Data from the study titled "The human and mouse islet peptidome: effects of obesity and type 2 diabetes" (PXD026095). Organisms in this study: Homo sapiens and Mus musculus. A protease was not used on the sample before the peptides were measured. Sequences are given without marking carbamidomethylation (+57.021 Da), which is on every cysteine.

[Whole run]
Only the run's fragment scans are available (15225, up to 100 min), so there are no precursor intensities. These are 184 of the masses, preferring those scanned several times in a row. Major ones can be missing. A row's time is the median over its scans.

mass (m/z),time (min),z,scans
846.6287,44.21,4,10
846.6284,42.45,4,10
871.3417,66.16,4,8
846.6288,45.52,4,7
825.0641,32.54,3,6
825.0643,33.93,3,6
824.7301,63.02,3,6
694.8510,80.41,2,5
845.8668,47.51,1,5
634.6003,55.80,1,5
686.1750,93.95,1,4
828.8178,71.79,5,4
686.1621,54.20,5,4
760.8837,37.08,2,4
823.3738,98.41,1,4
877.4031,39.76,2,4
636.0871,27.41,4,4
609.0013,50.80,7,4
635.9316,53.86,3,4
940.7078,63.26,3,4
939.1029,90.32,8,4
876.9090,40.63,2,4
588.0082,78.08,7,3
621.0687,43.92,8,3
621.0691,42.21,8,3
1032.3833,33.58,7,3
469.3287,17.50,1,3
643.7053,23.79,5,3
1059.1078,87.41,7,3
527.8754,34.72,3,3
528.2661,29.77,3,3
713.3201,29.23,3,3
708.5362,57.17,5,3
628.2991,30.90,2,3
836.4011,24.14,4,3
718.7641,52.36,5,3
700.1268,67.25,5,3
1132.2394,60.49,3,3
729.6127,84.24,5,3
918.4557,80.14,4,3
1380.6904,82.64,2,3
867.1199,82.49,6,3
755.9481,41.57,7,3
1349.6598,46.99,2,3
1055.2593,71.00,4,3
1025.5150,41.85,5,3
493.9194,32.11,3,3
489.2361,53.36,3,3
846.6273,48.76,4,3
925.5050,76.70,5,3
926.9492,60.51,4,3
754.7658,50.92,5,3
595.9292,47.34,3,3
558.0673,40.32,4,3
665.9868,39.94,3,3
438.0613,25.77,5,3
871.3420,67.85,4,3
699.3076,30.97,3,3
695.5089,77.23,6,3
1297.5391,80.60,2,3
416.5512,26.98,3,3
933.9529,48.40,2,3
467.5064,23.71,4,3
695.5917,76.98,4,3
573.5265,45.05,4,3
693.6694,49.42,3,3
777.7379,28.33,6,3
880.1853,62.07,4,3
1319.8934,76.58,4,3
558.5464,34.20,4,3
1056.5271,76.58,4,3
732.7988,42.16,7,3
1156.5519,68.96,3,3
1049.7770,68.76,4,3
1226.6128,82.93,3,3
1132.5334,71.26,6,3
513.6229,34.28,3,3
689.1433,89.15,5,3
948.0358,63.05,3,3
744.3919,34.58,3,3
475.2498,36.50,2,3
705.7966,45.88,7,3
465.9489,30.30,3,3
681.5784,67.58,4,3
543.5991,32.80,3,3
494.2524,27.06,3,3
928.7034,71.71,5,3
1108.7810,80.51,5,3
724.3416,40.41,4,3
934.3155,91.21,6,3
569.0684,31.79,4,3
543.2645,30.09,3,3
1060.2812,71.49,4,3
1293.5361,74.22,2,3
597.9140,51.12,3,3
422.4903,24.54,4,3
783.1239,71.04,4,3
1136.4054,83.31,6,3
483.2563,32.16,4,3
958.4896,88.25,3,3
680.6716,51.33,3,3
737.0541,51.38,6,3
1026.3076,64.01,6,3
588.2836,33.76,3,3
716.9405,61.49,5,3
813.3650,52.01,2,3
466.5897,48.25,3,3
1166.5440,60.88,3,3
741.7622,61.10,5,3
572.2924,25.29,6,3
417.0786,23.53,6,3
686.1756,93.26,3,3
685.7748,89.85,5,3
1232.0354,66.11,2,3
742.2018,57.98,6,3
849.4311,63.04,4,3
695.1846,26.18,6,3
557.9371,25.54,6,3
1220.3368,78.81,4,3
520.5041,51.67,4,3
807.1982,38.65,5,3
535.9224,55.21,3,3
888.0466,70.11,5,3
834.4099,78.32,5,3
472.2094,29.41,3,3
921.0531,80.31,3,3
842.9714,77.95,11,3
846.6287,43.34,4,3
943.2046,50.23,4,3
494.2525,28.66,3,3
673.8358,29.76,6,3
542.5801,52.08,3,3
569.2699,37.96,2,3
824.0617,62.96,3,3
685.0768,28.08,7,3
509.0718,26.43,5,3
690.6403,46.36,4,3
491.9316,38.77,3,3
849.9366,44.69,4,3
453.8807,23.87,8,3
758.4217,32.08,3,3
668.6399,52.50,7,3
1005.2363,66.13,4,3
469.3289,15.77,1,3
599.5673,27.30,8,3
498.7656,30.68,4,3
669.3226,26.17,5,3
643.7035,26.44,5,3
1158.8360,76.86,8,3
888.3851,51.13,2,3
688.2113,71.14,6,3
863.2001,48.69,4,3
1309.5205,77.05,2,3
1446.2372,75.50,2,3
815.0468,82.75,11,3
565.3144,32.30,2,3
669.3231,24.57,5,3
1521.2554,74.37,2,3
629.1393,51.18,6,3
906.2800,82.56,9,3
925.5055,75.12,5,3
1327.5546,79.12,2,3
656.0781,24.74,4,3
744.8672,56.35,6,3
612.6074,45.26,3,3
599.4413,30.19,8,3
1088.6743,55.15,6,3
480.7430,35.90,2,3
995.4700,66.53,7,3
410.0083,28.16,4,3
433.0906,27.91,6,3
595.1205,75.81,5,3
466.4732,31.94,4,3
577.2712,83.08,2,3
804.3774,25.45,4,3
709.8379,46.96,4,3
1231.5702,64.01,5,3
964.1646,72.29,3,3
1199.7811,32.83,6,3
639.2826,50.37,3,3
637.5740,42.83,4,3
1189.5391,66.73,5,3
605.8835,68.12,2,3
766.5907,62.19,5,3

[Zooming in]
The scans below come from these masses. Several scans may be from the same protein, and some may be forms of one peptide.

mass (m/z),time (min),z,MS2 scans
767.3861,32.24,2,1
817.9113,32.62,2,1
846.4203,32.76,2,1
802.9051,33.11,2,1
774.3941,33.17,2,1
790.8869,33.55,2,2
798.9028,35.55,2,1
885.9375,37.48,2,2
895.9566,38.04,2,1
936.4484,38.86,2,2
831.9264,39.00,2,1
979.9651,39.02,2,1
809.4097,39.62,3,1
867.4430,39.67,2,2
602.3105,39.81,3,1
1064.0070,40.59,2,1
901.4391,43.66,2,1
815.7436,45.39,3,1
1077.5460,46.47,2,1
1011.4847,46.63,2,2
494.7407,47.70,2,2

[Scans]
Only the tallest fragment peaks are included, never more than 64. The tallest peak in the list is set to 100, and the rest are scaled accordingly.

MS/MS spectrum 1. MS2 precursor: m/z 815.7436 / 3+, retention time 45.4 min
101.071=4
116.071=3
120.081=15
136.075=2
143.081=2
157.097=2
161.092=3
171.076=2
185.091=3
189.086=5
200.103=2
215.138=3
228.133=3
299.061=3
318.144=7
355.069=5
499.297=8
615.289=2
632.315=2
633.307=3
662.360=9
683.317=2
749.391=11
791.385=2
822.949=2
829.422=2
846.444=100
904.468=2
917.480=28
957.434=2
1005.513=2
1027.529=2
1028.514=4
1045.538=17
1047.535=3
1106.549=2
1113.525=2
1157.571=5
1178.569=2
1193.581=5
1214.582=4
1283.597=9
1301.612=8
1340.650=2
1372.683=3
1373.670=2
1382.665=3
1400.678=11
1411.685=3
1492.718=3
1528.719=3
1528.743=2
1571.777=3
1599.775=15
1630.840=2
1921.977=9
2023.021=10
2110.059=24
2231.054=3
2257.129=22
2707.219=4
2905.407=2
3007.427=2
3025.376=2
Leading candidate: STFSTNYRSLGSVQAPSYGARPV
How sure: very high
Protein: Keratin, type I cytoskeletal 18 (KRT18, P05783, Homo sapiens) (or a close relative)
Fragment assignments: Imm-Q = 101.071, Imm-F = 120.081, Imm-Y = 136.075, int(PS-CO) = 157.097, a2 = 161.092, b2-H2O = 171.076, int(PS) = 185.091, b2 = 189.086, int(QA) = 200.103, y2 = 215.138, int(VQ) = 228.133, b3-H2O = 318.144, y5 = 499.297, int(PSYGAR) = 632.315, y6 = 662.360, y7 = 749.391, b15-H2O 2+ = 791.385, y16 2+ = 822.949, y8-NH3 = 829.422, y8 = 846.444, y17 2+ = 904.468, y9 = 917.480, b8 = 957.434, y10-H2O = 1027.529, y10-NH3 = 1028.514, y10 = 1045.538, b11 = 1214.582, b12-H2O = 1283.597, b12 = 1301.612, a13 = 1372.683, b13-H2O = 1382.665, b13 = 1400.678, b14 = 1528.743, a15 = 1571.777, b15 = 1599.775, y18 = 1921.977, y19 = 2023.021, y20 = 2110.059, b21 = 2231.054, y21 = 2257.129

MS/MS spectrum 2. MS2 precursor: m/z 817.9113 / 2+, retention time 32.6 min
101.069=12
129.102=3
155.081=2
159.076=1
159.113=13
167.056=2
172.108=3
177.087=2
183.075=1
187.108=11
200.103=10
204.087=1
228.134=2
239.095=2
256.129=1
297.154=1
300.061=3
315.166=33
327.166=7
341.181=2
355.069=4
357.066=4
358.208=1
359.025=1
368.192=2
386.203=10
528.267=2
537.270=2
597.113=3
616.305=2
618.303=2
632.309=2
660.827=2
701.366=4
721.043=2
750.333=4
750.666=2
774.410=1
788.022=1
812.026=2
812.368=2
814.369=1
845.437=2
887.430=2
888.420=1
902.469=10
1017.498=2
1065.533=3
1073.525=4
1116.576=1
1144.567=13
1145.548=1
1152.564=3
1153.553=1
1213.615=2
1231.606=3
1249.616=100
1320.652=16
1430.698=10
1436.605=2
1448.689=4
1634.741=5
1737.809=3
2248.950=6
Leading candidate: SVQAPSYGARPVSSAAS
How sure: very high
Protein: Keratin, type I cytoskeletal 18 (KRT18, P05783, Homo sapiens) (or a close relative)
Fragment assignments: Imm-Q = 101.069, y2-H2O = 159.076, a2 = 159.113, int(QA-CO) = 172.108, y2 = 177.087, b2 = 187.108, int(QA) = 200.103, int(VQ) = 228.134, int(APS) = 256.129, b3-H2O = 297.154, b3 = 315.166, a4 = 358.208, b4-H2O = 368.192, b4 = 386.203, y13-H2O 2+ = 616.305, y7 = 618.303, y14 2+ = 660.827, y8 = 774.410, y9 = 845.437, y10 = 902.469, b10 = 1017.498, y11 = 1065.533, y12 = 1152.564, b12 = 1213.615, y13-H2O = 1231.606, y13 = 1249.616, y14 = 1320.652, y15-H2O = 1430.698

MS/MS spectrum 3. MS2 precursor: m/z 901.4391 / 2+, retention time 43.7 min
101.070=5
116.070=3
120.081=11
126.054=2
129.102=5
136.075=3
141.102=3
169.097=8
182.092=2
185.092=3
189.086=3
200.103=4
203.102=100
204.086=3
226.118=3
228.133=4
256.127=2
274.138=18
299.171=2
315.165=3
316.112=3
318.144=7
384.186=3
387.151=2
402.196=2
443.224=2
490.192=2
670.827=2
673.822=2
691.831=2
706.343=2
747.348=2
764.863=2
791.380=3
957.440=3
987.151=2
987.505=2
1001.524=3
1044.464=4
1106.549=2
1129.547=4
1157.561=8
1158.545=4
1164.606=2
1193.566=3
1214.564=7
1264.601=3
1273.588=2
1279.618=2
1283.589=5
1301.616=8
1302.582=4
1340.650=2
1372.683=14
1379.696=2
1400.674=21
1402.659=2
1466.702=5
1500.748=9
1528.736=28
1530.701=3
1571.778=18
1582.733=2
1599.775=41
Against scan 1, the neutral mass is about 643.35 Da lighter. Shared peaks include scan 1's b2, b8, b11, b12, b13, b14 and b15. Moved by the same mass: that scan's y8 to 203.102 (y2 here), y9 to 274.138 (y3 here), y10 to 402.196 (y4 here), y19 to 1379.696 (y13 here), y20 to 1466.702 (y14 here).
Leading candidate: STFSTNYRSLGSVQAPS
How sure: very high
Protein: Keratin, type I cytoskeletal 18 (KRT18, P05783, Homo sapiens) (or a close relative)
Fragment assignments: Imm-Q = 101.070, Imm-F = 120.081, Imm-Y = 136.075, int(AP-CO) = 141.102, int(AP) = 169.097, y2-H2O = 185.092, b2 = 189.086, int(QA) = 200.103, y2 = 203.102, int(VQ) = 228.133, y3-H2O = 256.127, y3 = 274.138, int(VQA) = 299.171, int(SVQ) = 315.165, b3-H2O = 318.144, y4-H2O = 384.186, y4 = 402.196, b13-H2O 2+ = 691.831, b14 2+ = 764.863, b15-H2O 2+ = 791.380, b8 = 957.440, y10 = 1001.524, b9 = 1044.464, b10 = 1157.561, y11 = 1164.606, b11 = 1214.564, b12-H2O = 1283.589, b12 = 1301.616, a13 = 1372.683, y13 = 1379.696, b13 = 1400.674, y14 = 1466.702, a14 = 1500.748, b14 = 1528.736, a15 = 1571.778, b15-NH3 = 1582.733, b15 = 1599.775

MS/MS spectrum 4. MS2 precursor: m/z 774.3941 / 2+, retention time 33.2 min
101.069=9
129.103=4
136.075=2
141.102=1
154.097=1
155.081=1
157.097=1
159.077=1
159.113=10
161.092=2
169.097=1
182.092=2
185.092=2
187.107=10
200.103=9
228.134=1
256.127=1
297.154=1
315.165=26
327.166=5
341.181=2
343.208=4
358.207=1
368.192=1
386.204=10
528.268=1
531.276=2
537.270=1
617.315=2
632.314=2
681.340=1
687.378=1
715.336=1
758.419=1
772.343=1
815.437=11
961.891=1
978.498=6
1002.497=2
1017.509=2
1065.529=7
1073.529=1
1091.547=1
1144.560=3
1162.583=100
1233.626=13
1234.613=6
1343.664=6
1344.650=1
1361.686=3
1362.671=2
Compared with scan 2, this peptide measures about 87.03 Da lighter. Shared peaks include that scan's b2, b3, b4 and b10. Moved by the same mass: that scan's y7 to 531.276 (y6 here), y8 to 687.378 (y7 here), y9 to 758.419 (y8 here), y10 to 815.437 (y9 here), y11 to 978.498 (y10 here).
Leading candidate: SVQAPSYGARPVSSAA
How sure: very high
Protein: Keratin, type I cytoskeletal 18 (KRT18, P05783, Homo sapiens) (or a close relative)
Fragment assignments: Imm-Q = 101.069, Imm-Y = 136.075, int(PS-CO) = 157.097, int(SA) = 159.077, a2 = 159.113, y2 = 161.092, b2-H2O = 169.097, int(PS) = 185.092, b2 = 187.107, int(QA) = 200.103, int(VQ) = 228.134, int(APS) = 256.127, b3-H2O = 297.154, b3 = 315.165, a4 = 358.207, b4-H2O = 368.192, b4 = 386.204, y6 = 531.276, y13 2+ = 617.315, int(PSYGAR) = 632.314, y14 2+ = 681.340, y7 = 687.378, b7-H2O = 715.336, y8 = 758.419, y9 = 815.437, y10 = 978.498, b10 = 1017.509, y11 = 1065.529, y12 = 1162.583, y13 = 1233.626, y14-H2O = 1343.664, y14-NH3 = 1344.650, y14 = 1361.686

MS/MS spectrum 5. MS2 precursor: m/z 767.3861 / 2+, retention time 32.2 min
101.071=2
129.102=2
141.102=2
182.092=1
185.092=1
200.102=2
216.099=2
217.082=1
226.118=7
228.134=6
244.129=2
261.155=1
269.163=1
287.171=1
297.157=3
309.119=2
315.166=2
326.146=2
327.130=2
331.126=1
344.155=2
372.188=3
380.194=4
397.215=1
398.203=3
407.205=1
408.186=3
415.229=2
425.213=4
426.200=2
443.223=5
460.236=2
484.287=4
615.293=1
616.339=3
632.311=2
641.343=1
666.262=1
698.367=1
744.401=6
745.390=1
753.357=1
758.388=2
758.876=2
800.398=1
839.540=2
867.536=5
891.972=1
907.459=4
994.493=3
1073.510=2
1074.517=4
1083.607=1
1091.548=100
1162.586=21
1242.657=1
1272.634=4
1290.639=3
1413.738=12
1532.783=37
Leading candidate: GSVQAPSYGARPVSSA
How sure: very high
Protein: Keratin, type I cytoskeletal 18 (KRT18, P05783, Homo sapiens) (or a close relative)
Fragment assignments: Imm-Q = 101.071, int(PS) = 185.092, int(QA) = 200.102, b3-H2O = 226.118, int(VQ) = 228.134, b3 = 244.129, int(QAP) = 297.157, int(SVQ) = 315.166, b4 = 372.188, a5 = 415.229, b5-H2O = 425.213, b5-NH3 = 426.200, b5 = 443.223, y5 = 460.236, y6 = 616.339, int(PSYGAR) = 632.311, y8 = 744.401, p-H2O 2+ = 758.388, p-NH3 2+ = 758.876, y9 = 907.459, y10 = 994.493, b11 = 1074.517, y11 = 1091.548, y12 = 1162.586, y13-H2O = 1272.634, y13 = 1290.639

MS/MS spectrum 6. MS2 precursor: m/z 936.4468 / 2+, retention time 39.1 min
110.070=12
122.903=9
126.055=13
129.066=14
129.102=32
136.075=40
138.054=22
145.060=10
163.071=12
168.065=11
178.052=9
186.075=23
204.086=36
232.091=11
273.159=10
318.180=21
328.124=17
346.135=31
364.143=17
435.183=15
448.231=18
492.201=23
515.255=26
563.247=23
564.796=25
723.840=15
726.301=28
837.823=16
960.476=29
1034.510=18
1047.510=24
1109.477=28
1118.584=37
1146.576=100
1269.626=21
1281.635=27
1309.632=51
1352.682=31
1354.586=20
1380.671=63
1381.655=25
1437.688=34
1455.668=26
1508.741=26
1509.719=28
Leading candidate: YGARPVSSAASVYAGAGGSGS
How sure: high
Protein: Keratin, type I cytoskeletal 18 (KRT18, P05783, Homo sapiens) (or a close relative)
Fragment assignments: int(GA) = 129.066, Imm-Y = 136.075, y2-H2O = 145.060, y2 = 163.071, y3-H2O = 232.091, y5-H2O = 346.135, y5 = 364.143, y6 = 435.183, b4 = 448.231, y7 = 492.201, b11-H2O 2+ = 515.255, y8 = 563.247, b12-H2O 2+ = 564.796, y9 = 726.301, b10 = 960.476, b11 = 1047.510, a12 = 1118.584, b12 = 1146.576, b13 = 1309.632, a14 = 1352.682, b14 = 1380.671, b15 = 1437.688, b16 = 1508.741

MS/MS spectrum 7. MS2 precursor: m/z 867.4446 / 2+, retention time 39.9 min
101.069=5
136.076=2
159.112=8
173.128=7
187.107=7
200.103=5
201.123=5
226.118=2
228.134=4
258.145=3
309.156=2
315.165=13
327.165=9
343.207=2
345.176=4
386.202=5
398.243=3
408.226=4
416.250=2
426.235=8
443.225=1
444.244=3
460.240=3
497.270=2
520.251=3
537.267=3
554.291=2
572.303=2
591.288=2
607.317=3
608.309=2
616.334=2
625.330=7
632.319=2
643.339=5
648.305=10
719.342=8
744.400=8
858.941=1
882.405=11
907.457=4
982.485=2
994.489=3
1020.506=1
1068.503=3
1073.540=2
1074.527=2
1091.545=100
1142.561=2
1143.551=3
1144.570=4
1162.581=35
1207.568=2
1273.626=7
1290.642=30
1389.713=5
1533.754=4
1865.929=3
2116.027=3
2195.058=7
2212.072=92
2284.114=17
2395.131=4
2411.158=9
Compared with scan 5, the neutral mass is about 200.12 Da heavier. Shared peaks include scan 5's y5, y6, y8, y9, y10, y11, y12 and y13. Shifted by that mass: scan 5's b3 to 444.244 (b5 here), b4 to 572.303 (b6 here), b5 to 643.339 (b7 here).
Leading candidate: SLGSVQAPSYGARPVSSA
How sure: very high
Protein: Keratin, type I cytoskeletal 18 (KRT18, P05783, Homo sapiens) (or a close relative)
Fragment assignments: Imm-Q = 101.069, Imm-Y = 136.076, int(SV-CO) = 159.112, a2 = 173.128, int(SV) = 187.107, int(QA) = 200.103, b2 = 201.123, int(VQ) = 228.134, b3 = 258.145, int(SVQ) = 315.165, b4-H2O = 327.165, b4 = 345.176, int(SVQA) = 386.202, a5 = 416.250, b5-H2O = 426.235, b5 = 444.244, y5 = 460.240, y11-H2O 2+ = 537.267, b6-H2O = 554.291, b6 = 572.303, y6 = 616.334, b7-H2O = 625.330, b7 = 643.339, y8 = 744.400, y9 = 907.457, y10 = 994.489, y11-H2O = 1073.540, y11-NH3 = 1074.527, y11 = 1091.545, y12-H2O = 1144.570, y12 = 1162.581, y13-NH3 = 1273.626, y13 = 1290.642, y14 = 1389.713, y16 = 1533.754

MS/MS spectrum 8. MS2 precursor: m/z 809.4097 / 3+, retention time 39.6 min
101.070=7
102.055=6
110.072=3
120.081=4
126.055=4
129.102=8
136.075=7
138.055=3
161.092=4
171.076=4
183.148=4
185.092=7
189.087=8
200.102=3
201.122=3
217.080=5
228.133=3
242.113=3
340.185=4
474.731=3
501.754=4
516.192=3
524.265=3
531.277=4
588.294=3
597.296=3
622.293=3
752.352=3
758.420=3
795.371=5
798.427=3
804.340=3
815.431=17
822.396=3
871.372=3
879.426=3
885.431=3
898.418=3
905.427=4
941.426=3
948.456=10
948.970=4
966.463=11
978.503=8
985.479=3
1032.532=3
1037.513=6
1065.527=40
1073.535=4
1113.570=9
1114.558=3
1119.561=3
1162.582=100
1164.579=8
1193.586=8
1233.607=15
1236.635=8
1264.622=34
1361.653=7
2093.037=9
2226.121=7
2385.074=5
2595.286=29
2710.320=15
Compared with scan 4, the neutral mass is about 878.43 Da heavier. Recurring here: scan 4's y2, y6, y8, y9, y10, y12 and y13. Shifted by that mass: scan 4's b2 to 1065.527 (b10 here), b3 to 1193.586 (b11 here), b4 to 1264.622 (b12 here).
Leading candidate: STNYRSLGSVQAPSYGARPVSSAA
How sure: very high
Protein: Keratin, type I cytoskeletal 18 (KRT18, P05783, Homo sapiens) (or a close relative)
Fragment assignments: Imm-Q = 101.070, Imm-Y = 136.075, y2 = 161.092, b2-H2O = 171.076, int(PS) = 185.092, b2 = 189.087, int(QA) = 200.102, int(SL) = 201.122, int(VQ) = 228.133, b9-H2O 2+ = 474.731, b10-H2O 2+ = 524.265, y6 = 531.277, b11-H2O 2+ = 588.294, b11 2+ = 597.296, b5 = 622.293, y8 = 758.420, y9 = 815.431, b7 = 822.396, b8 = 879.426, b18 2+ = 948.456, b9 = 966.463, y10 = 978.503, b20-H2O 2+ = 1037.513, b10 = 1065.527, y22 2+ = 1119.561, y12 = 1162.582, b11 = 1193.586, y13 = 1233.607, a12 = 1236.635, b12 = 1264.622

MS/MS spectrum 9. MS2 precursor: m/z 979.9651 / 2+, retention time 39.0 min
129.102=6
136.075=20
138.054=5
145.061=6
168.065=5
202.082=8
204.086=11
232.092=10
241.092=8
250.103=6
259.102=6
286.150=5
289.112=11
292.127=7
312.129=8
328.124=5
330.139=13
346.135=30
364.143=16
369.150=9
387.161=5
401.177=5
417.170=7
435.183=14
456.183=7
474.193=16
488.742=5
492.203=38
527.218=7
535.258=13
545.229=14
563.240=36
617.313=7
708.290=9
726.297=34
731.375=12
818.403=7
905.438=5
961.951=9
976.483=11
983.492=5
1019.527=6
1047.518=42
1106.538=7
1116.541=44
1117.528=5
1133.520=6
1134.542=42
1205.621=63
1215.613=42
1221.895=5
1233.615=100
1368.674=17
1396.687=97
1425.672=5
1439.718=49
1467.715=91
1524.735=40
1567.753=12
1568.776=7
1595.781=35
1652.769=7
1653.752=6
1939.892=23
Against scan 6, the neutral mass is about 87.04 Da heavier. Recurring here: scan 6's y5, y6, y7, y8 and y9. Shifted by that mass: that scan's b4 to 535.258 (b5 here), b10 to 1047.518 (b11 here), b11 to 1134.542 (b12 here), b12 to 1233.615 (b13 here), b13 to 1396.687 (b14 here).
Leading candidate: SYGARPVSSAASVYAGAGGSGS
How sure: very high
Protein: Keratin, type I cytoskeletal 18 (KRT18, P05783, Homo sapiens) (or a close relative)
Fragment assignments: Imm-Y = 136.075, y2-H2O = 145.061, int(GGS) = 202.082, y3-H2O = 232.092, y3 = 250.103, int(GGSG) = 259.102, y4-H2O = 289.112, int(YGA) = 292.127, y5-H2O = 346.135, y5 = 364.143, y6-H2O = 417.170, y6 = 435.183, y7-H2O = 474.193, y7 = 492.203, b5 = 535.258, y8-H2O = 545.229, y8 = 563.240, b13 2+ = 617.313, y9-H2O = 708.290, y9 = 726.297, b7 = 731.375, b8 = 818.403, b9 = 905.438, b10 = 976.483, a11 = 1019.527, b11 = 1047.518, b12-H2O = 1116.541, b12-NH3 = 1117.528, b12 = 1134.542, a13 = 1205.621, b13-H2O = 1215.613, b13 = 1233.615, b14 = 1396.687, a15 = 1439.718, b15 = 1467.715, b16 = 1524.735, b17 = 1595.781

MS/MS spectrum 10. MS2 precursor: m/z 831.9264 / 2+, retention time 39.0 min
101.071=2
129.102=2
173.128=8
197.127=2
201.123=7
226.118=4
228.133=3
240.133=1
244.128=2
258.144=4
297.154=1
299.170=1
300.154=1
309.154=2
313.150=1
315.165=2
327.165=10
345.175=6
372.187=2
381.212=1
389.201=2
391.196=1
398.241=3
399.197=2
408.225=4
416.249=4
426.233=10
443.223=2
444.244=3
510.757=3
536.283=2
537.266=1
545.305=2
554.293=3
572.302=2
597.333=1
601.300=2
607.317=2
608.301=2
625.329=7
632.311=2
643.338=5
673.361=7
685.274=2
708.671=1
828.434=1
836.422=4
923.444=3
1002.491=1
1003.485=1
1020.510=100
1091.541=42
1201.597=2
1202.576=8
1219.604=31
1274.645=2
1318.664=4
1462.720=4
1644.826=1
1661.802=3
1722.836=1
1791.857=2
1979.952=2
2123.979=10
Against scan 7, the neutral mass is about 71.04 Da lighter. The peaks in common include scan 7's b2, b3, b4, b5, b6 and b7. Shifted by that mass: scan 7's y5 to 389.201 (y4 here), y6 to 545.305 (y5 here), y8 to 673.361 (y7 here), y9 to 836.422 (y8 here), y11 to 1020.510 (y10 here).
Leading candidate: SLGSVQAPSYGARPVSS
How sure: very high
Protein: Keratin, type I cytoskeletal 18 (KRT18, P05783, Homo sapiens) (or a close relative)
Fragment assignments: Imm-Q = 101.071, a2 = 173.128, int(PV) = 197.127, b2 = 201.123, int(GSV-H2O) = 226.118, int(VQ) = 228.133, b3-H2O = 240.133, int(GSV) = 244.128, b3 = 258.144, int(QAP) = 297.154, int(VQA) = 299.170, int(SVQ) = 315.165, b4-H2O = 327.165, b4 = 345.175, int(GSVQ) = 372.187, y4 = 389.201, a5 = 416.249, b5-H2O = 426.233, b5 = 444.244, y10 2+ = 510.757, y11-H2O 2+ = 537.266, y5 = 545.305, b6-H2O = 554.293, b6 = 572.302, y12-H2O 2+ = 601.300, b7-H2O = 625.329, int(PSYGAR) = 632.311, b7 = 643.338, y7 = 673.361, y8 = 836.422, y10-H2O = 1002.491, y10-NH3 = 1003.485, y10 = 1020.510, y11 = 1091.541, y12-H2O = 1201.597, y12-NH3 = 1202.576, y12 = 1219.604, b13 = 1274.645, y13 = 1318.664, y15 = 1462.720

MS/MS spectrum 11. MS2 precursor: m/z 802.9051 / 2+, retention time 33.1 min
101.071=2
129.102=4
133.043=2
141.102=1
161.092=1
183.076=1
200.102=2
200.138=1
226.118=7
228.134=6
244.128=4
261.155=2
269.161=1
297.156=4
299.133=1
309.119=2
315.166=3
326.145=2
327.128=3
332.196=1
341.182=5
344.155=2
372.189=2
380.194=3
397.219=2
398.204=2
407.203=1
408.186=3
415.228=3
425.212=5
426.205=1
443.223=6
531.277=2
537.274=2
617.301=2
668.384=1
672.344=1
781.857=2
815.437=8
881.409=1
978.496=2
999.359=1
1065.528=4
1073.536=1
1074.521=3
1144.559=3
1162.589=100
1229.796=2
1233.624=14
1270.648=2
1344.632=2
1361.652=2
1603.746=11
Against scan 4, this peptide measures about 57.02 Da heavier. Recurring here: scan 4's y2, y6, y9, y10, y11, y12 and y13. Shifted by that mass: that scan's b2 to 244.128 (b3 here), b3 to 372.189 (b4 here), b4 to 443.223 (b5 here), b10 to 1074.521 (b11 here).
Leading candidate: GSVQAPSYGARPVSSAA
How sure: very high
Protein: Keratin, type I cytoskeletal 18 (KRT18, P05783, Homo sapiens) (or a close relative)
Fragment assignments: Imm-Q = 101.071, y2 = 161.092, int(QA) = 200.102, int(VQ-CO) = 200.138, b3-H2O = 226.118, int(VQ) = 228.134, b3 = 244.128, int(QAP) = 297.156, int(SVQ) = 315.166, b4 = 372.189, a5 = 415.228, b5-H2O = 425.212, b5-NH3 = 426.205, b5 = 443.223, y6 = 531.277, y14-H2O 2+ = 672.344, y9 = 815.437, y10 = 978.496, y11 = 1065.528, b11 = 1074.521, y12-H2O = 1144.559, y12 = 1162.589, y13 = 1233.624, b13 = 1270.648, y14-NH3 = 1344.632

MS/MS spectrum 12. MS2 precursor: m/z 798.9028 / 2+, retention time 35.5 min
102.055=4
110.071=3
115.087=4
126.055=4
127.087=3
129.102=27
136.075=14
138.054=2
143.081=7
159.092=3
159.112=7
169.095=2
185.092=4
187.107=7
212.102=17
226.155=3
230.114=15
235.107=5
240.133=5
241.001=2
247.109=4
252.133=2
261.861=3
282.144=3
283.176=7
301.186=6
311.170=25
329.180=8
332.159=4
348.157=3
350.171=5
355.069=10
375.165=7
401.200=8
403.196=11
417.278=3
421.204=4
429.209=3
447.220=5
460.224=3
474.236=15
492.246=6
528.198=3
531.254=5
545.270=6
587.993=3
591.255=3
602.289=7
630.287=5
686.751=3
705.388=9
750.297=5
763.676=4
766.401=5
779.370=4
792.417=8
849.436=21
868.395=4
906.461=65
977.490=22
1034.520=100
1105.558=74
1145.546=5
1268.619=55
Leading candidate: AASVYAGAGGSGSRISVS
How sure: very high
Protein: Keratin, type I cytoskeletal 18 (KRT18, P05783, Homo sapiens) (or a close relative)
Fragment assignments: a2 = 115.087, Imm-Y = 136.075, b2 = 143.081, y2-H2O = 187.107, b3-H2O = 212.102, b3 = 230.114, int(YA) = 235.107, a4 = 301.186, b4-H2O = 311.170, b4 = 329.180, int(SVY-H2O) = 332.159, int(SVY) = 350.171, int(ASVY) = 421.204, b5-H2O = 474.236, b5 = 492.246, b6-H2O = 545.270, b7-H2O = 602.289, y7 = 705.388, y8 = 792.417, y9 = 849.436, y10 = 906.461, y11 = 977.490, y12 = 1034.520, y13 = 1105.558, y14 = 1268.619

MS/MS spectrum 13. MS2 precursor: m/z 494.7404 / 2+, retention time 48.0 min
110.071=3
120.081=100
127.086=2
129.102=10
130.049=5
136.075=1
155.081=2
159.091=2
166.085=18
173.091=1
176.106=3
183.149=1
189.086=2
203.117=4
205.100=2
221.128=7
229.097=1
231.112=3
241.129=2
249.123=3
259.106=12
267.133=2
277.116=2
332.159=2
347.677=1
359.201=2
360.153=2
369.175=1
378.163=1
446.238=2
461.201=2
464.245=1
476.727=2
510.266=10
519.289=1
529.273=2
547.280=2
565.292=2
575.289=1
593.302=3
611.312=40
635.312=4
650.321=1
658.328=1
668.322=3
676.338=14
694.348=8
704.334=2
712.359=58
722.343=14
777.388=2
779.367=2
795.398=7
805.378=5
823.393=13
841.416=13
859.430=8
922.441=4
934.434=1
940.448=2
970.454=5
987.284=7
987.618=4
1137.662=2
Leading candidate: [Acetyl]-SFTTRSTF
How sure: very high
Protein: Keratin, type I cytoskeletal 18 (KRT18, P05783, Homo sapiens) (or a close relative)
Fragment assignments: Imm-F = 120.081, b1 = 130.049, y1 = 166.085, int(ST) = 189.086, a2 = 249.123, b2-H2O = 259.106, y2 = 267.133, b2 = 277.116, y6-H2O 2+ = 347.677, int(TTR) = 359.201, b3-H2O = 360.153, b3 = 378.163, b4-H2O = 461.201, y4 = 510.266, y5-H2O = 593.302, y5 = 611.312, b5 = 635.312, y6-H2O = 694.348, b6-H2O = 704.334, y6 = 712.359, b6 = 722.343, a7 = 795.398, b7-H2O = 805.378, b7 = 823.393, y7-H2O = 841.416, y7 = 859.430

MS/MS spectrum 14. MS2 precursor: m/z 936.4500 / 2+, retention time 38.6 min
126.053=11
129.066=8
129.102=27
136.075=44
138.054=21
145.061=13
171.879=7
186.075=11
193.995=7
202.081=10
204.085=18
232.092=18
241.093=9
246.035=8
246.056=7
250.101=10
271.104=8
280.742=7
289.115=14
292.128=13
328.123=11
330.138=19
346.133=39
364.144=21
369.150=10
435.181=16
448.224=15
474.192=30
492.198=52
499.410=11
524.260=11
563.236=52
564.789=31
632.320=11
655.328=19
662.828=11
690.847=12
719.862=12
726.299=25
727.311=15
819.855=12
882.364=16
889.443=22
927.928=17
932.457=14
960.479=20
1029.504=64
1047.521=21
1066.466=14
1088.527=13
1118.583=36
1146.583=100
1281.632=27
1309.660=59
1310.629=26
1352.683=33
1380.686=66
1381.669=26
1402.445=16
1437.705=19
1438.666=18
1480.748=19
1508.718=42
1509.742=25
Same precursor as scan 6. The peaks in common include that scan's b14, b15, b16, y5, y6, y7, y8 and y9.
Leading candidate: YGARPVSSAASVYAGAGGSGS
How sure: very high
Protein: Keratin, type I cytoskeletal 18 (KRT18, P05783, Homo sapiens) (or a close relative)
Fragment assignments: int(GA) = 129.066, Imm-Y = 136.075, y2-H2O = 145.061, int(GGS) = 202.081, y3-H2O = 232.092, y3 = 250.101, y4-H2O = 289.115, b3 = 292.128, y5-H2O = 346.133, y5 = 364.144, y6 = 435.181, b4 = 448.224, y7-H2O = 474.192, y7 = 492.198, b11 2+ = 524.260, y8 = 563.236, b12-H2O 2+ = 564.789, b13 2+ = 655.328, b14 2+ = 690.847, y9 = 726.299, b9 = 889.443, p-NH3 2+ = 927.928, b10 = 960.479, b11-H2O = 1029.504, b11 = 1047.521, a12 = 1118.583, b12 = 1146.583, b13 = 1309.660, a14 = 1352.683, b14 = 1380.686, b15 = 1437.705, a16 = 1480.748, b16 = 1508.718

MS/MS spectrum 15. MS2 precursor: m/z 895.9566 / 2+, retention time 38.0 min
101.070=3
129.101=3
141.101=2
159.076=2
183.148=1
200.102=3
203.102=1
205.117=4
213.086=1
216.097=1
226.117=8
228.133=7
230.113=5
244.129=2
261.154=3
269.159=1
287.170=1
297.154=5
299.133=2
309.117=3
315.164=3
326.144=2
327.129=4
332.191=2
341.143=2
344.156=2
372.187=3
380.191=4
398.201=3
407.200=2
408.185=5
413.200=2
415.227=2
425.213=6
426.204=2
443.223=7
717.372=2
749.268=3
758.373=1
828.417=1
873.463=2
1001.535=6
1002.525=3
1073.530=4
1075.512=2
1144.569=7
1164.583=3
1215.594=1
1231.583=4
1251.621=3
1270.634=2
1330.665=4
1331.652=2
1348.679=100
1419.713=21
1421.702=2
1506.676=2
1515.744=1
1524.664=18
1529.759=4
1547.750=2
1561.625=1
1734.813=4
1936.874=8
Relative to scan 11, the neutral mass is about 186.10 Da heavier. The peaks in common include that scan's b3, b4, b5 and b13. Moved by the same mass: that scan's y6 to 717.372 (y8 here), y9 to 1001.535 (y11 here), y10 to 1164.583 (y12 here), y11 to 1251.621 (y13 here), y12 to 1348.679 (y14 here).
Leading candidate: GSVQAPSYGARPVSSAASV
How sure: very high
Protein: Keratin, type I cytoskeletal 18 (KRT18, P05783, Homo sapiens) (or a close relative)
Fragment assignments: Imm-Q = 101.070, int(SA) = 159.076, int(QA) = 200.102, y2 = 205.117, b3-H2O = 226.117, int(VQ) = 228.133, int(SAA) = 230.113, b3 = 244.129, int(QAP) = 297.154, int(SVQ) = 315.164, b4 = 372.187, a5 = 415.227, b5-H2O = 425.213, b5-NH3 = 426.204, b5 = 443.223, y8 = 717.372, b16 2+ = 758.373, b18-H2O 2+ = 828.417, y9 = 873.463, y11 = 1001.535, y12 = 1164.583, y13 = 1251.621, b13 = 1270.634, y14-H2O = 1330.665, y14-NH3 = 1331.652, y14 = 1348.679, y15 = 1419.713, b16 = 1515.744, y16-H2O = 1529.759, y16 = 1547.750

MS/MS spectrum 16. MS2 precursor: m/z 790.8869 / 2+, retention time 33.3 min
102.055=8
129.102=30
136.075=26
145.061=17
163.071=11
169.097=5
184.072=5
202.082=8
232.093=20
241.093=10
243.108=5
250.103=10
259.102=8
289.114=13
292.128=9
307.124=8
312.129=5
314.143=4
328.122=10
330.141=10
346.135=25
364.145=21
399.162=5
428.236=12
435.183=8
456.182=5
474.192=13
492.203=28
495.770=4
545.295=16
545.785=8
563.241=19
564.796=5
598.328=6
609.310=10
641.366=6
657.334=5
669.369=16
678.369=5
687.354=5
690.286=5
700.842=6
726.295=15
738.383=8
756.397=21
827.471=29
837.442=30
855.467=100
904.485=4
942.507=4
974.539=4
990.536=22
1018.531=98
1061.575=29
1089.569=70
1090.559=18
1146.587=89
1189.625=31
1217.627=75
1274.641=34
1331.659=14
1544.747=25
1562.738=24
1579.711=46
Relative to scan 6, this peptide measures about 291.12 Da lighter. Shared peaks include scan 6's y2, y5, y6, y7 and y8. Shifted by that mass: scan 6's b10 to 669.369 (b7 here), b11 to 756.397 (b8 here), b12 to 855.467 (b9 here), b13 to 1018.531 (b10 here), b14 to 1089.569 (b11 here).
Leading candidate: RPVSSAASVYAGAGGSGS
How sure: very high
Protein: Keratin, type I cytoskeletal 18 (KRT18, P05783, Homo sapiens) (or a close relative)
Fragment assignments: Imm-Y = 136.075, y2-H2O = 145.061, y2 = 163.071, int(GGS-H2O) = 184.072, int(GGS) = 202.082, y3-H2O = 232.093, int(GAGG) = 243.108, y3 = 250.103, int(GGSG) = 259.102, y4-H2O = 289.114, int(YAG) = 292.128, y4 = 307.124, y5-H2O = 346.135, y5 = 364.145, b9 2+ = 428.236, y6 = 435.183, y7-H2O = 474.192, y7 = 492.203, y8 = 563.241, b12-H2O 2+ = 564.796, b6 = 598.328, b13 2+ = 609.310, b15-H2O 2+ = 657.334, b7 = 669.369, b16-H2O 2+ = 700.842, b8-H2O = 738.383, b8 = 756.397, a9 = 827.471, b9 = 855.467, a10 = 990.536, b10 = 1018.531, a11 = 1061.575, b11 = 1089.569, b12 = 1146.587, a13 = 1189.625, b13 = 1217.627, b14 = 1274.641, b15 = 1331.659

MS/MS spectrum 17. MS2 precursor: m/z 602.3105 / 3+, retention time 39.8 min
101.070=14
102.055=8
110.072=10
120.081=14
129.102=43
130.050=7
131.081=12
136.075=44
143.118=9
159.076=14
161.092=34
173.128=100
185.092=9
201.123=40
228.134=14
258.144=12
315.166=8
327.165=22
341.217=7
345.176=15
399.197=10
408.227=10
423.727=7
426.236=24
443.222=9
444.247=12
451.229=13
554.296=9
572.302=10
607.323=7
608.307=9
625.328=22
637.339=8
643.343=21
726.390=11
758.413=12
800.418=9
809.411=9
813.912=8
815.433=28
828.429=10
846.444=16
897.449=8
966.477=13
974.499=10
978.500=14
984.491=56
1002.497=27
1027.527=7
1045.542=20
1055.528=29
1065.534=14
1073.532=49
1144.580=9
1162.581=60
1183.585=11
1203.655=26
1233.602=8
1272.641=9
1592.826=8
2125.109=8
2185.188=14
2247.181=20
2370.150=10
Compared with scan 7, this peptide measures about 71.04 Da heavier. Recurring here: scan 7's b2, b3, b4, b5, b6 and b7. Shifted by that mass: scan 7's y8 to 815.433 (y9 here), y9 to 978.500 (y10 here), y10 to 1065.534 (y11 here), y11 to 1162.581 (y12 here).
Leading candidate: SLGSVQAPSYGARPVSSAA
How sure: very high
Protein: Keratin, type I cytoskeletal 18 (KRT18, P05783, Homo sapiens) (or a close relative)
Fragment assignments: Imm-Q = 101.070, int(SA-CO) = 131.081, Imm-Y = 136.075, int(SA) = 159.076, y2 = 161.092, a2 = 173.128, int(PS) = 185.092, b2 = 201.123, int(VQ) = 228.134, b3 = 258.144, int(SVQ) = 315.166, b4-H2O = 327.165, b4 = 345.176, b5-H2O = 426.236, b5 = 444.247, b6-H2O = 554.296, b6 = 572.302, y13-H2O 2+ = 608.307, b7-H2O = 625.328, b7 = 643.343, y8 = 758.413, b9-H2O = 809.411, b17-H2O 2+ = 813.912, y9 = 815.433, y10 = 978.500, y11 = 1065.534, y12-H2O = 1144.580, y12 = 1162.581

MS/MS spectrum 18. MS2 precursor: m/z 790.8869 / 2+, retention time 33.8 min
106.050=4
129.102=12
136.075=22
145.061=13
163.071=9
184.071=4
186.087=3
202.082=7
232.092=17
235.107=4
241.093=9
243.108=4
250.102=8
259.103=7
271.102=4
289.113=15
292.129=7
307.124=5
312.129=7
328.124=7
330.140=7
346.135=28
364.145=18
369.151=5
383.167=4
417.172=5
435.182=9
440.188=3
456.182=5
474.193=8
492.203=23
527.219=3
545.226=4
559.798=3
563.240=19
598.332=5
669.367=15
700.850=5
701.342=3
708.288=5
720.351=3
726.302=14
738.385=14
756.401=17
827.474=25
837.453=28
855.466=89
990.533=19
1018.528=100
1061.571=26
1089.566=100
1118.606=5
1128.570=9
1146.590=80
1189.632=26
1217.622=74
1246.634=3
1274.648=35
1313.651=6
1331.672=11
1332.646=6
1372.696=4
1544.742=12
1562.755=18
The same precursor as scan 16. Shared peaks include that scan's b15, y2, y3, y4, y5, y6, y7 and y8.
Leading candidate: RPVSSAASVYAGAGGSGS
How sure: very high
Protein: Keratin, type I cytoskeletal 18 (KRT18, P05783, Homo sapiens) (or a close relative)
Fragment assignments: y1 = 106.050, Imm-Y = 136.075, y2-H2O = 145.061, y2 = 163.071, int(GGS-H2O) = 184.071, int(GAG) = 186.087, int(GGS) = 202.082, y3-H2O = 232.092, int(YA) = 235.107, int(GAGG) = 243.108, y3 = 250.102, int(GGSG) = 259.103, y4-H2O = 289.113, int(YAG) = 292.129, y4 = 307.124, y5-H2O = 346.135, y5 = 364.145, y6-H2O = 417.172, y6 = 435.182, y7-H2O = 474.193, y7 = 492.203, y8-H2O = 545.226, y8 = 563.240, b6 = 598.332, b7 = 669.367, b16-H2O 2+ = 700.850, b16-NH3 2+ = 701.342, y9-H2O = 708.288, y9 = 726.302, b8-H2O = 738.385, b8 = 756.401, a9 = 827.474, b9-H2O = 837.453, b9 = 855.466, a10 = 990.533, b10 = 1018.528, a11 = 1061.571, b11 = 1089.566, b12-H2O = 1128.570, b12 = 1146.590, a13 = 1189.632, b13 = 1217.622, b14 = 1274.648, b15-H2O = 1313.651, b15 = 1331.672

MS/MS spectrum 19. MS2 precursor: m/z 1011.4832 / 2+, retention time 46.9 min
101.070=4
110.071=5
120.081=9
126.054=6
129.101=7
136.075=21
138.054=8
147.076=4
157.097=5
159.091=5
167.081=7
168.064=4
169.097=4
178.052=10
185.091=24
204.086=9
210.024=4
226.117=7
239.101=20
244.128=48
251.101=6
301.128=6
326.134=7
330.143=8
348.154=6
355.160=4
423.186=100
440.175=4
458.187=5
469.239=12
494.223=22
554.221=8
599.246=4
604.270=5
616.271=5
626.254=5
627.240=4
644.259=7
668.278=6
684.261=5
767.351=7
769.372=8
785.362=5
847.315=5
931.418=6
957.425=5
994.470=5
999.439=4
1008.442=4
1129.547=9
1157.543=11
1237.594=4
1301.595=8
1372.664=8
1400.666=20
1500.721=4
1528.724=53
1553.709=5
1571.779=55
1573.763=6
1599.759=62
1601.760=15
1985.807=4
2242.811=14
Against scan 3, this peptide measures about 220.09 Da heavier. Recurring here: that scan's b8, b10, b12, b13, b14 and b15. Moved by the same mass: scan 3's y3 to 494.223 (y5 here).
Leading candidate: STFSTNYRSLGSVQAPSYG
How sure: very high
Protein: Keratin, type I cytoskeletal 18 (KRT18, P05783, Homo sapiens) (or a close relative)
Fragment assignments: Imm-Q = 101.070, Imm-F = 120.081, Imm-Y = 136.075, int(PS-CO) = 157.097, int(PS-H2O) = 167.081, int(AP) = 169.097, int(PS) = 185.091, y2 = 239.101, int(SY) = 251.101, y3 = 326.134, int(PSY-H2O) = 330.143, int(PSY) = 348.154, b4 = 423.186, y5 = 494.223, y6-H2O = 604.270, b8 = 957.425, a10 = 1129.547, b10 = 1157.543, b12 = 1301.595, a13 = 1372.664, b13 = 1400.666, a14 = 1500.721, b14 = 1528.724, b15 = 1599.759
Probable second peptide in the scan: PGEATETVPATEQELPQPQ [z=2] - y1 = 147.076, y2 = 244.128, b4 = 355.160, y4 = 469.239, b8 = 785.362, y11 = 1237.594, b15 = 1553.709

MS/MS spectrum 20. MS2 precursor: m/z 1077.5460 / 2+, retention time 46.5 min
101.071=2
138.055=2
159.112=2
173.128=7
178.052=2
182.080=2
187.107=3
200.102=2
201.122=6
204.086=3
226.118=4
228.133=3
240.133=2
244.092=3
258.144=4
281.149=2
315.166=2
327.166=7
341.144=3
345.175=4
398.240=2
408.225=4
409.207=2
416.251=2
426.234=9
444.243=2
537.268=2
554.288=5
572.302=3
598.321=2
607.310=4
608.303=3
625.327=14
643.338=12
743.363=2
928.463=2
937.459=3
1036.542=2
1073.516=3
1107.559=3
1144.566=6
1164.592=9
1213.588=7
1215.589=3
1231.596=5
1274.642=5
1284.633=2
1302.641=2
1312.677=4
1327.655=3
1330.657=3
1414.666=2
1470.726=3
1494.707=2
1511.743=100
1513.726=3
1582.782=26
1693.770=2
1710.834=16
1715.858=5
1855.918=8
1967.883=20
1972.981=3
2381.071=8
Relative to scan 17, the neutral mass is about 349.17 Da heavier. Recurring here: that scan's b2, b3, b4, b5, b6 and b7. Shifted by that mass: scan 17's y8 to 1107.559 (y11 here), y9 to 1164.592 (y12 here), y10 to 1327.655 (y13 here), y12 to 1511.743 (y15 here).
Leading candidate: SLGSVQAPSYGARPVSSAASVY
How sure: very high
Protein: Keratin, type I cytoskeletal 18 (KRT18, P05783, Homo sapiens) (or a close relative)
Fragment assignments: Imm-Q = 101.071, int(SV-CO) = 159.112, a2 = 173.128, y1 = 182.080, int(SV) = 187.107, int(QA) = 200.102, b2 = 201.122, int(VQ) = 228.133, b3-H2O = 240.133, b3 = 258.144, y2 = 281.149, int(SVQ) = 315.166, b4-H2O = 327.166, b4 = 345.175, a5 = 416.251, b5-H2O = 426.234, b5 = 444.243, y11 2+ = 554.288, b6 = 572.302, b7-H2O = 625.327, b7 = 643.338, b20-H2O 2+ = 928.463, b20 2+ = 937.459, y10 = 1036.542, y11 = 1107.559, y12 = 1164.592, b13 = 1274.642, y13 = 1327.655, y15-NH3 = 1494.707, y15 = 1511.743, y16 = 1582.782, y17 = 1710.834, b18 = 1715.858, b20-H2O = 1855.918, b21 = 1972.981

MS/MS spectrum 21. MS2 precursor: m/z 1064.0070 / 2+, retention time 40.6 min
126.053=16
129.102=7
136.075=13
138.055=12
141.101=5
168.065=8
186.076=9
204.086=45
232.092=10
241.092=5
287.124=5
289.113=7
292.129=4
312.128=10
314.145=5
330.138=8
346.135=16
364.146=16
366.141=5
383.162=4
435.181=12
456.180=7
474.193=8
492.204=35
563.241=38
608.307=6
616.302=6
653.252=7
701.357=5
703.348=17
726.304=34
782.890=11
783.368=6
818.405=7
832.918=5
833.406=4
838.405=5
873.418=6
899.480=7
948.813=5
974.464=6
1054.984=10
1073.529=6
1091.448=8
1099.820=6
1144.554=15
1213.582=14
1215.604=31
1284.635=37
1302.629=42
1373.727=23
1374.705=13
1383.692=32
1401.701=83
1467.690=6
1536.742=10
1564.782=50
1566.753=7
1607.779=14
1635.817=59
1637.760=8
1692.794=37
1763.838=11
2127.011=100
Compared with scan 9, this peptide measures about 168.08 Da heavier. Shared peaks include scan 9's y5, y6, y7, y8 and y9. Moved by the same mass: scan 9's b5 to 703.348 (b7 here), b9 to 1073.529 (b11 here), b10 to 1144.554 (b12 here), b11 to 1215.604 (b13 here), b12 to 1302.629 (b14 here).
Leading candidate: APSYGARPVSSAASVYAGAGGSGS
How sure: high
Protein: Keratin, type I cytoskeletal 18 (KRT18, P05783, Homo sapiens) (or a close relative)
Fragment assignments: Imm-Y = 136.075, a2 = 141.101, y3-H2O = 232.092, y4-H2O = 289.113, int(YGA) = 292.129, y5-H2O = 346.135, y5 = 364.146, y6 = 435.181, y7-H2O = 474.193, y7 = 492.204, y8 = 563.241, b13 2+ = 608.307, b15 2+ = 701.357, b7 = 703.348, y9 = 726.304, b16 2+ = 782.890, b8-NH3 = 783.368, b17 2+ = 818.405, b18-NH3 2+ = 838.405, b19-H2O 2+ = 873.418, b9 = 899.480, b22-NH3 2+ = 974.464, p-H2O 2+ = 1054.984, b11 = 1073.529, b12 = 1144.554, b13 = 1215.604, b14-H2O = 1284.635, b14 = 1302.629, b15-H2O = 1383.692, b15 = 1401.701, b16 = 1564.782, b17 = 1635.817, b19 = 1763.838, p = 2127.011

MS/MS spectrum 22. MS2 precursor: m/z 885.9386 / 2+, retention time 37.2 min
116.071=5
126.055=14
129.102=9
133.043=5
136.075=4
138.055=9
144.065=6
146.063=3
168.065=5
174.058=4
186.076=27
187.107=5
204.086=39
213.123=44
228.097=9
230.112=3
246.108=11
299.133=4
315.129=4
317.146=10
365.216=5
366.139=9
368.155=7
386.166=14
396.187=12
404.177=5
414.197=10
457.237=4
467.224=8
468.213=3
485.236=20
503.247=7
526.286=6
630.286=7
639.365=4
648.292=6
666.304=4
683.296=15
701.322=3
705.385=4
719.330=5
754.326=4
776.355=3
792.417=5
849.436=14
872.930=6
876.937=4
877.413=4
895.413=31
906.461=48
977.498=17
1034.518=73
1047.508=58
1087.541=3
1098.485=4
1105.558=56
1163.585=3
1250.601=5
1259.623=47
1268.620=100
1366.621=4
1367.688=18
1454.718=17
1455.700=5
Compared with scan 12, the neutral mass is about 174.07 Da heavier. Recurring here: that scan's y7, y8, y9, y10, y11, y12, y13 and y14. Shifted by that mass: scan 12's b2 to 317.146 (b4 here), b3 to 404.177 (b5 here), b4 to 503.247 (b6 here), b5 to 666.304 (b7 here).
Leading candidate: SSAASVYAGAGGSGSRISVS
How sure: very high
Protein: Keratin, type I cytoskeletal 18 (KRT18, P05783, Homo sapiens) (or a close relative)
Fragment assignments: Imm-Y = 136.075, y2-H2O = 187.107, b3-H2O = 228.097, int(SAA) = 230.112, b3 = 246.108, b4-H2O = 299.133, b4 = 317.146, b5-H2O = 386.166, b5 = 404.177, b6-H2O = 485.236, b6 = 503.247, b7-H2O = 648.292, b7 = 666.304, y7 = 705.385, b8-H2O = 719.330, b9-H2O = 776.355, y8 = 792.417, y9 = 849.436, p-H2O 2+ = 876.937, p-NH3 2+ = 877.413, y10 = 906.461, y11 = 977.498, y12 = 1034.518, y13-H2O = 1087.541, y13 = 1105.558, y14-H2O = 1250.601, y14 = 1268.620, b16 = 1366.621, y15 = 1367.688, y16 = 1454.718

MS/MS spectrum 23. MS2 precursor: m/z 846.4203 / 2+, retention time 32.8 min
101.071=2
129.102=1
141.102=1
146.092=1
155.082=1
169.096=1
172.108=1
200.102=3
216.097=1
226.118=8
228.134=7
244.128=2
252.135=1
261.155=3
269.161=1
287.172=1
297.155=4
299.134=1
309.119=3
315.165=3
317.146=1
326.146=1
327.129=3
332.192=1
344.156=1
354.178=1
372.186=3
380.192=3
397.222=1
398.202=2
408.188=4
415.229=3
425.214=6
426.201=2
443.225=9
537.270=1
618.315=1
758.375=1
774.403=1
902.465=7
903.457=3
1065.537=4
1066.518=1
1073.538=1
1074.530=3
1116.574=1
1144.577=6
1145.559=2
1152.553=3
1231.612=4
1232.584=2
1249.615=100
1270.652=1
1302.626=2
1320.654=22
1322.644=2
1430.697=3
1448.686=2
Relative to scan 2, the neutral mass is about 57.02 Da heavier. Recurring here: that scan's y7, y8, y10, y11, y12, y13 and y14. Moved by the same mass: scan 2's b2 to 244.128 (b3 here), b3 to 372.186 (b4 here), b4 to 443.225 (b5 here), b10 to 1074.530 (b11 here), b12 to 1270.652 (b13 here).
Leading candidate: GSVQAPSYGARPVSSAAS
How sure: very high
Protein: Keratin, type I cytoskeletal 18 (KRT18, P05783, Homo sapiens) (or a close relative)
Fragment assignments: Imm-Q = 101.071, int(AP-CO) = 141.102, int(AP) = 169.096, int(QA-CO) = 172.108, int(QA) = 200.102, b3-H2O = 226.118, int(VQ) = 228.134, b3 = 244.128, int(QAP) = 297.155, int(SVQ) = 315.165, y4-H2O = 317.146, b4-H2O = 354.178, b4 = 372.186, a5 = 415.229, b5-H2O = 425.214, b5-NH3 = 426.201, b5 = 443.225, y7 = 618.315, b16 2+ = 758.375, y8 = 774.403, y10 = 902.465, y11 = 1065.537, b11 = 1074.530, y12 = 1152.553, y13-H2O = 1231.612, y13-NH3 = 1232.584, y13 = 1249.615, b13 = 1270.652, y14-H2O = 1302.626, y14 = 1320.654, y15-H2O = 1430.697, y15 = 1448.686

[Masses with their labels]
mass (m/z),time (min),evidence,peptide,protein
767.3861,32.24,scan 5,GSVQAPSYGARPVSSA,KRT18 (or a close relative)
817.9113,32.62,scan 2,SVQAPSYGARPVSSAAS,KRT18 (or a close relative)
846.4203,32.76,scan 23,GSVQAPSYGARPVSSAAS,KRT18 (or a close relative)
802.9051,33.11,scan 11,GSVQAPSYGARPVSSAA,KRT18 (or a close relative)
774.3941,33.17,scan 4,SVQAPSYGARPVSSAA,KRT18 (or a close relative)
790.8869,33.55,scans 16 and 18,RPVSSAASVYAGAGGSGS,KRT18 (or a close relative)
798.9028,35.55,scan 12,AASVYAGAGGSGSRISVS,KRT18 (or a close relative)
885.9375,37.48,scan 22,SSAASVYAGAGGSGSRISVS,KRT18 (or a close relative)
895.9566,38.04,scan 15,GSVQAPSYGARPVSSAASV,KRT18 (or a close relative)
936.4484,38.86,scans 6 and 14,YGARPVSSAASVYAGAGGSGS,KRT18 (or a close relative)
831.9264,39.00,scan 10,SLGSVQAPSYGARPVSS,KRT18 (or a close relative)
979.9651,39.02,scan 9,SYGARPVSSAASVYAGAGGSGS,KRT18 (or a close relative)
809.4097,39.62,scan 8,STNYRSLGSVQAPSYGARPVSSAA,KRT18 (or a close relative)
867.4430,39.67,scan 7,SLGSVQAPSYGARPVSSA,KRT18 (or a close relative)
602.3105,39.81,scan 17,SLGSVQAPSYGARPVSSAA,KRT18 (or a close relative)
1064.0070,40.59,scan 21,APSYGARPVSSAASVYAGAGGSGS,KRT18 (or a close relative)
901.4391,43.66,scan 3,STFSTNYRSLGSVQAPS,KRT18 (or a close relative)
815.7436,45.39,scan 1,STFSTNYRSLGSVQAPSYGARPV,KRT18 (or a close relative)
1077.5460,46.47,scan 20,SLGSVQAPSYGARPVSSAASVY,KRT18 (or a close relative)
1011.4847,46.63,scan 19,STFSTNYRSLGSVQAPSYG,KRT18 (or a close relative)
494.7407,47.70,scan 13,[Acetyl]-SFTTRSTF,KRT18 (or a close relative)

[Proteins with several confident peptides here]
- Scans 1, 2, 3, 4, 5, 6, 7, 8, 9, 10, 11, 12, 13, 14, 15, 16, 17, 18, 19, 20, 21, 22 and 23: 21 peptides of Keratin, type I cytoskeletal 18 (KRT18, P05783, Homo sapiens). These scans cover residues 2-49 of its 430 residues.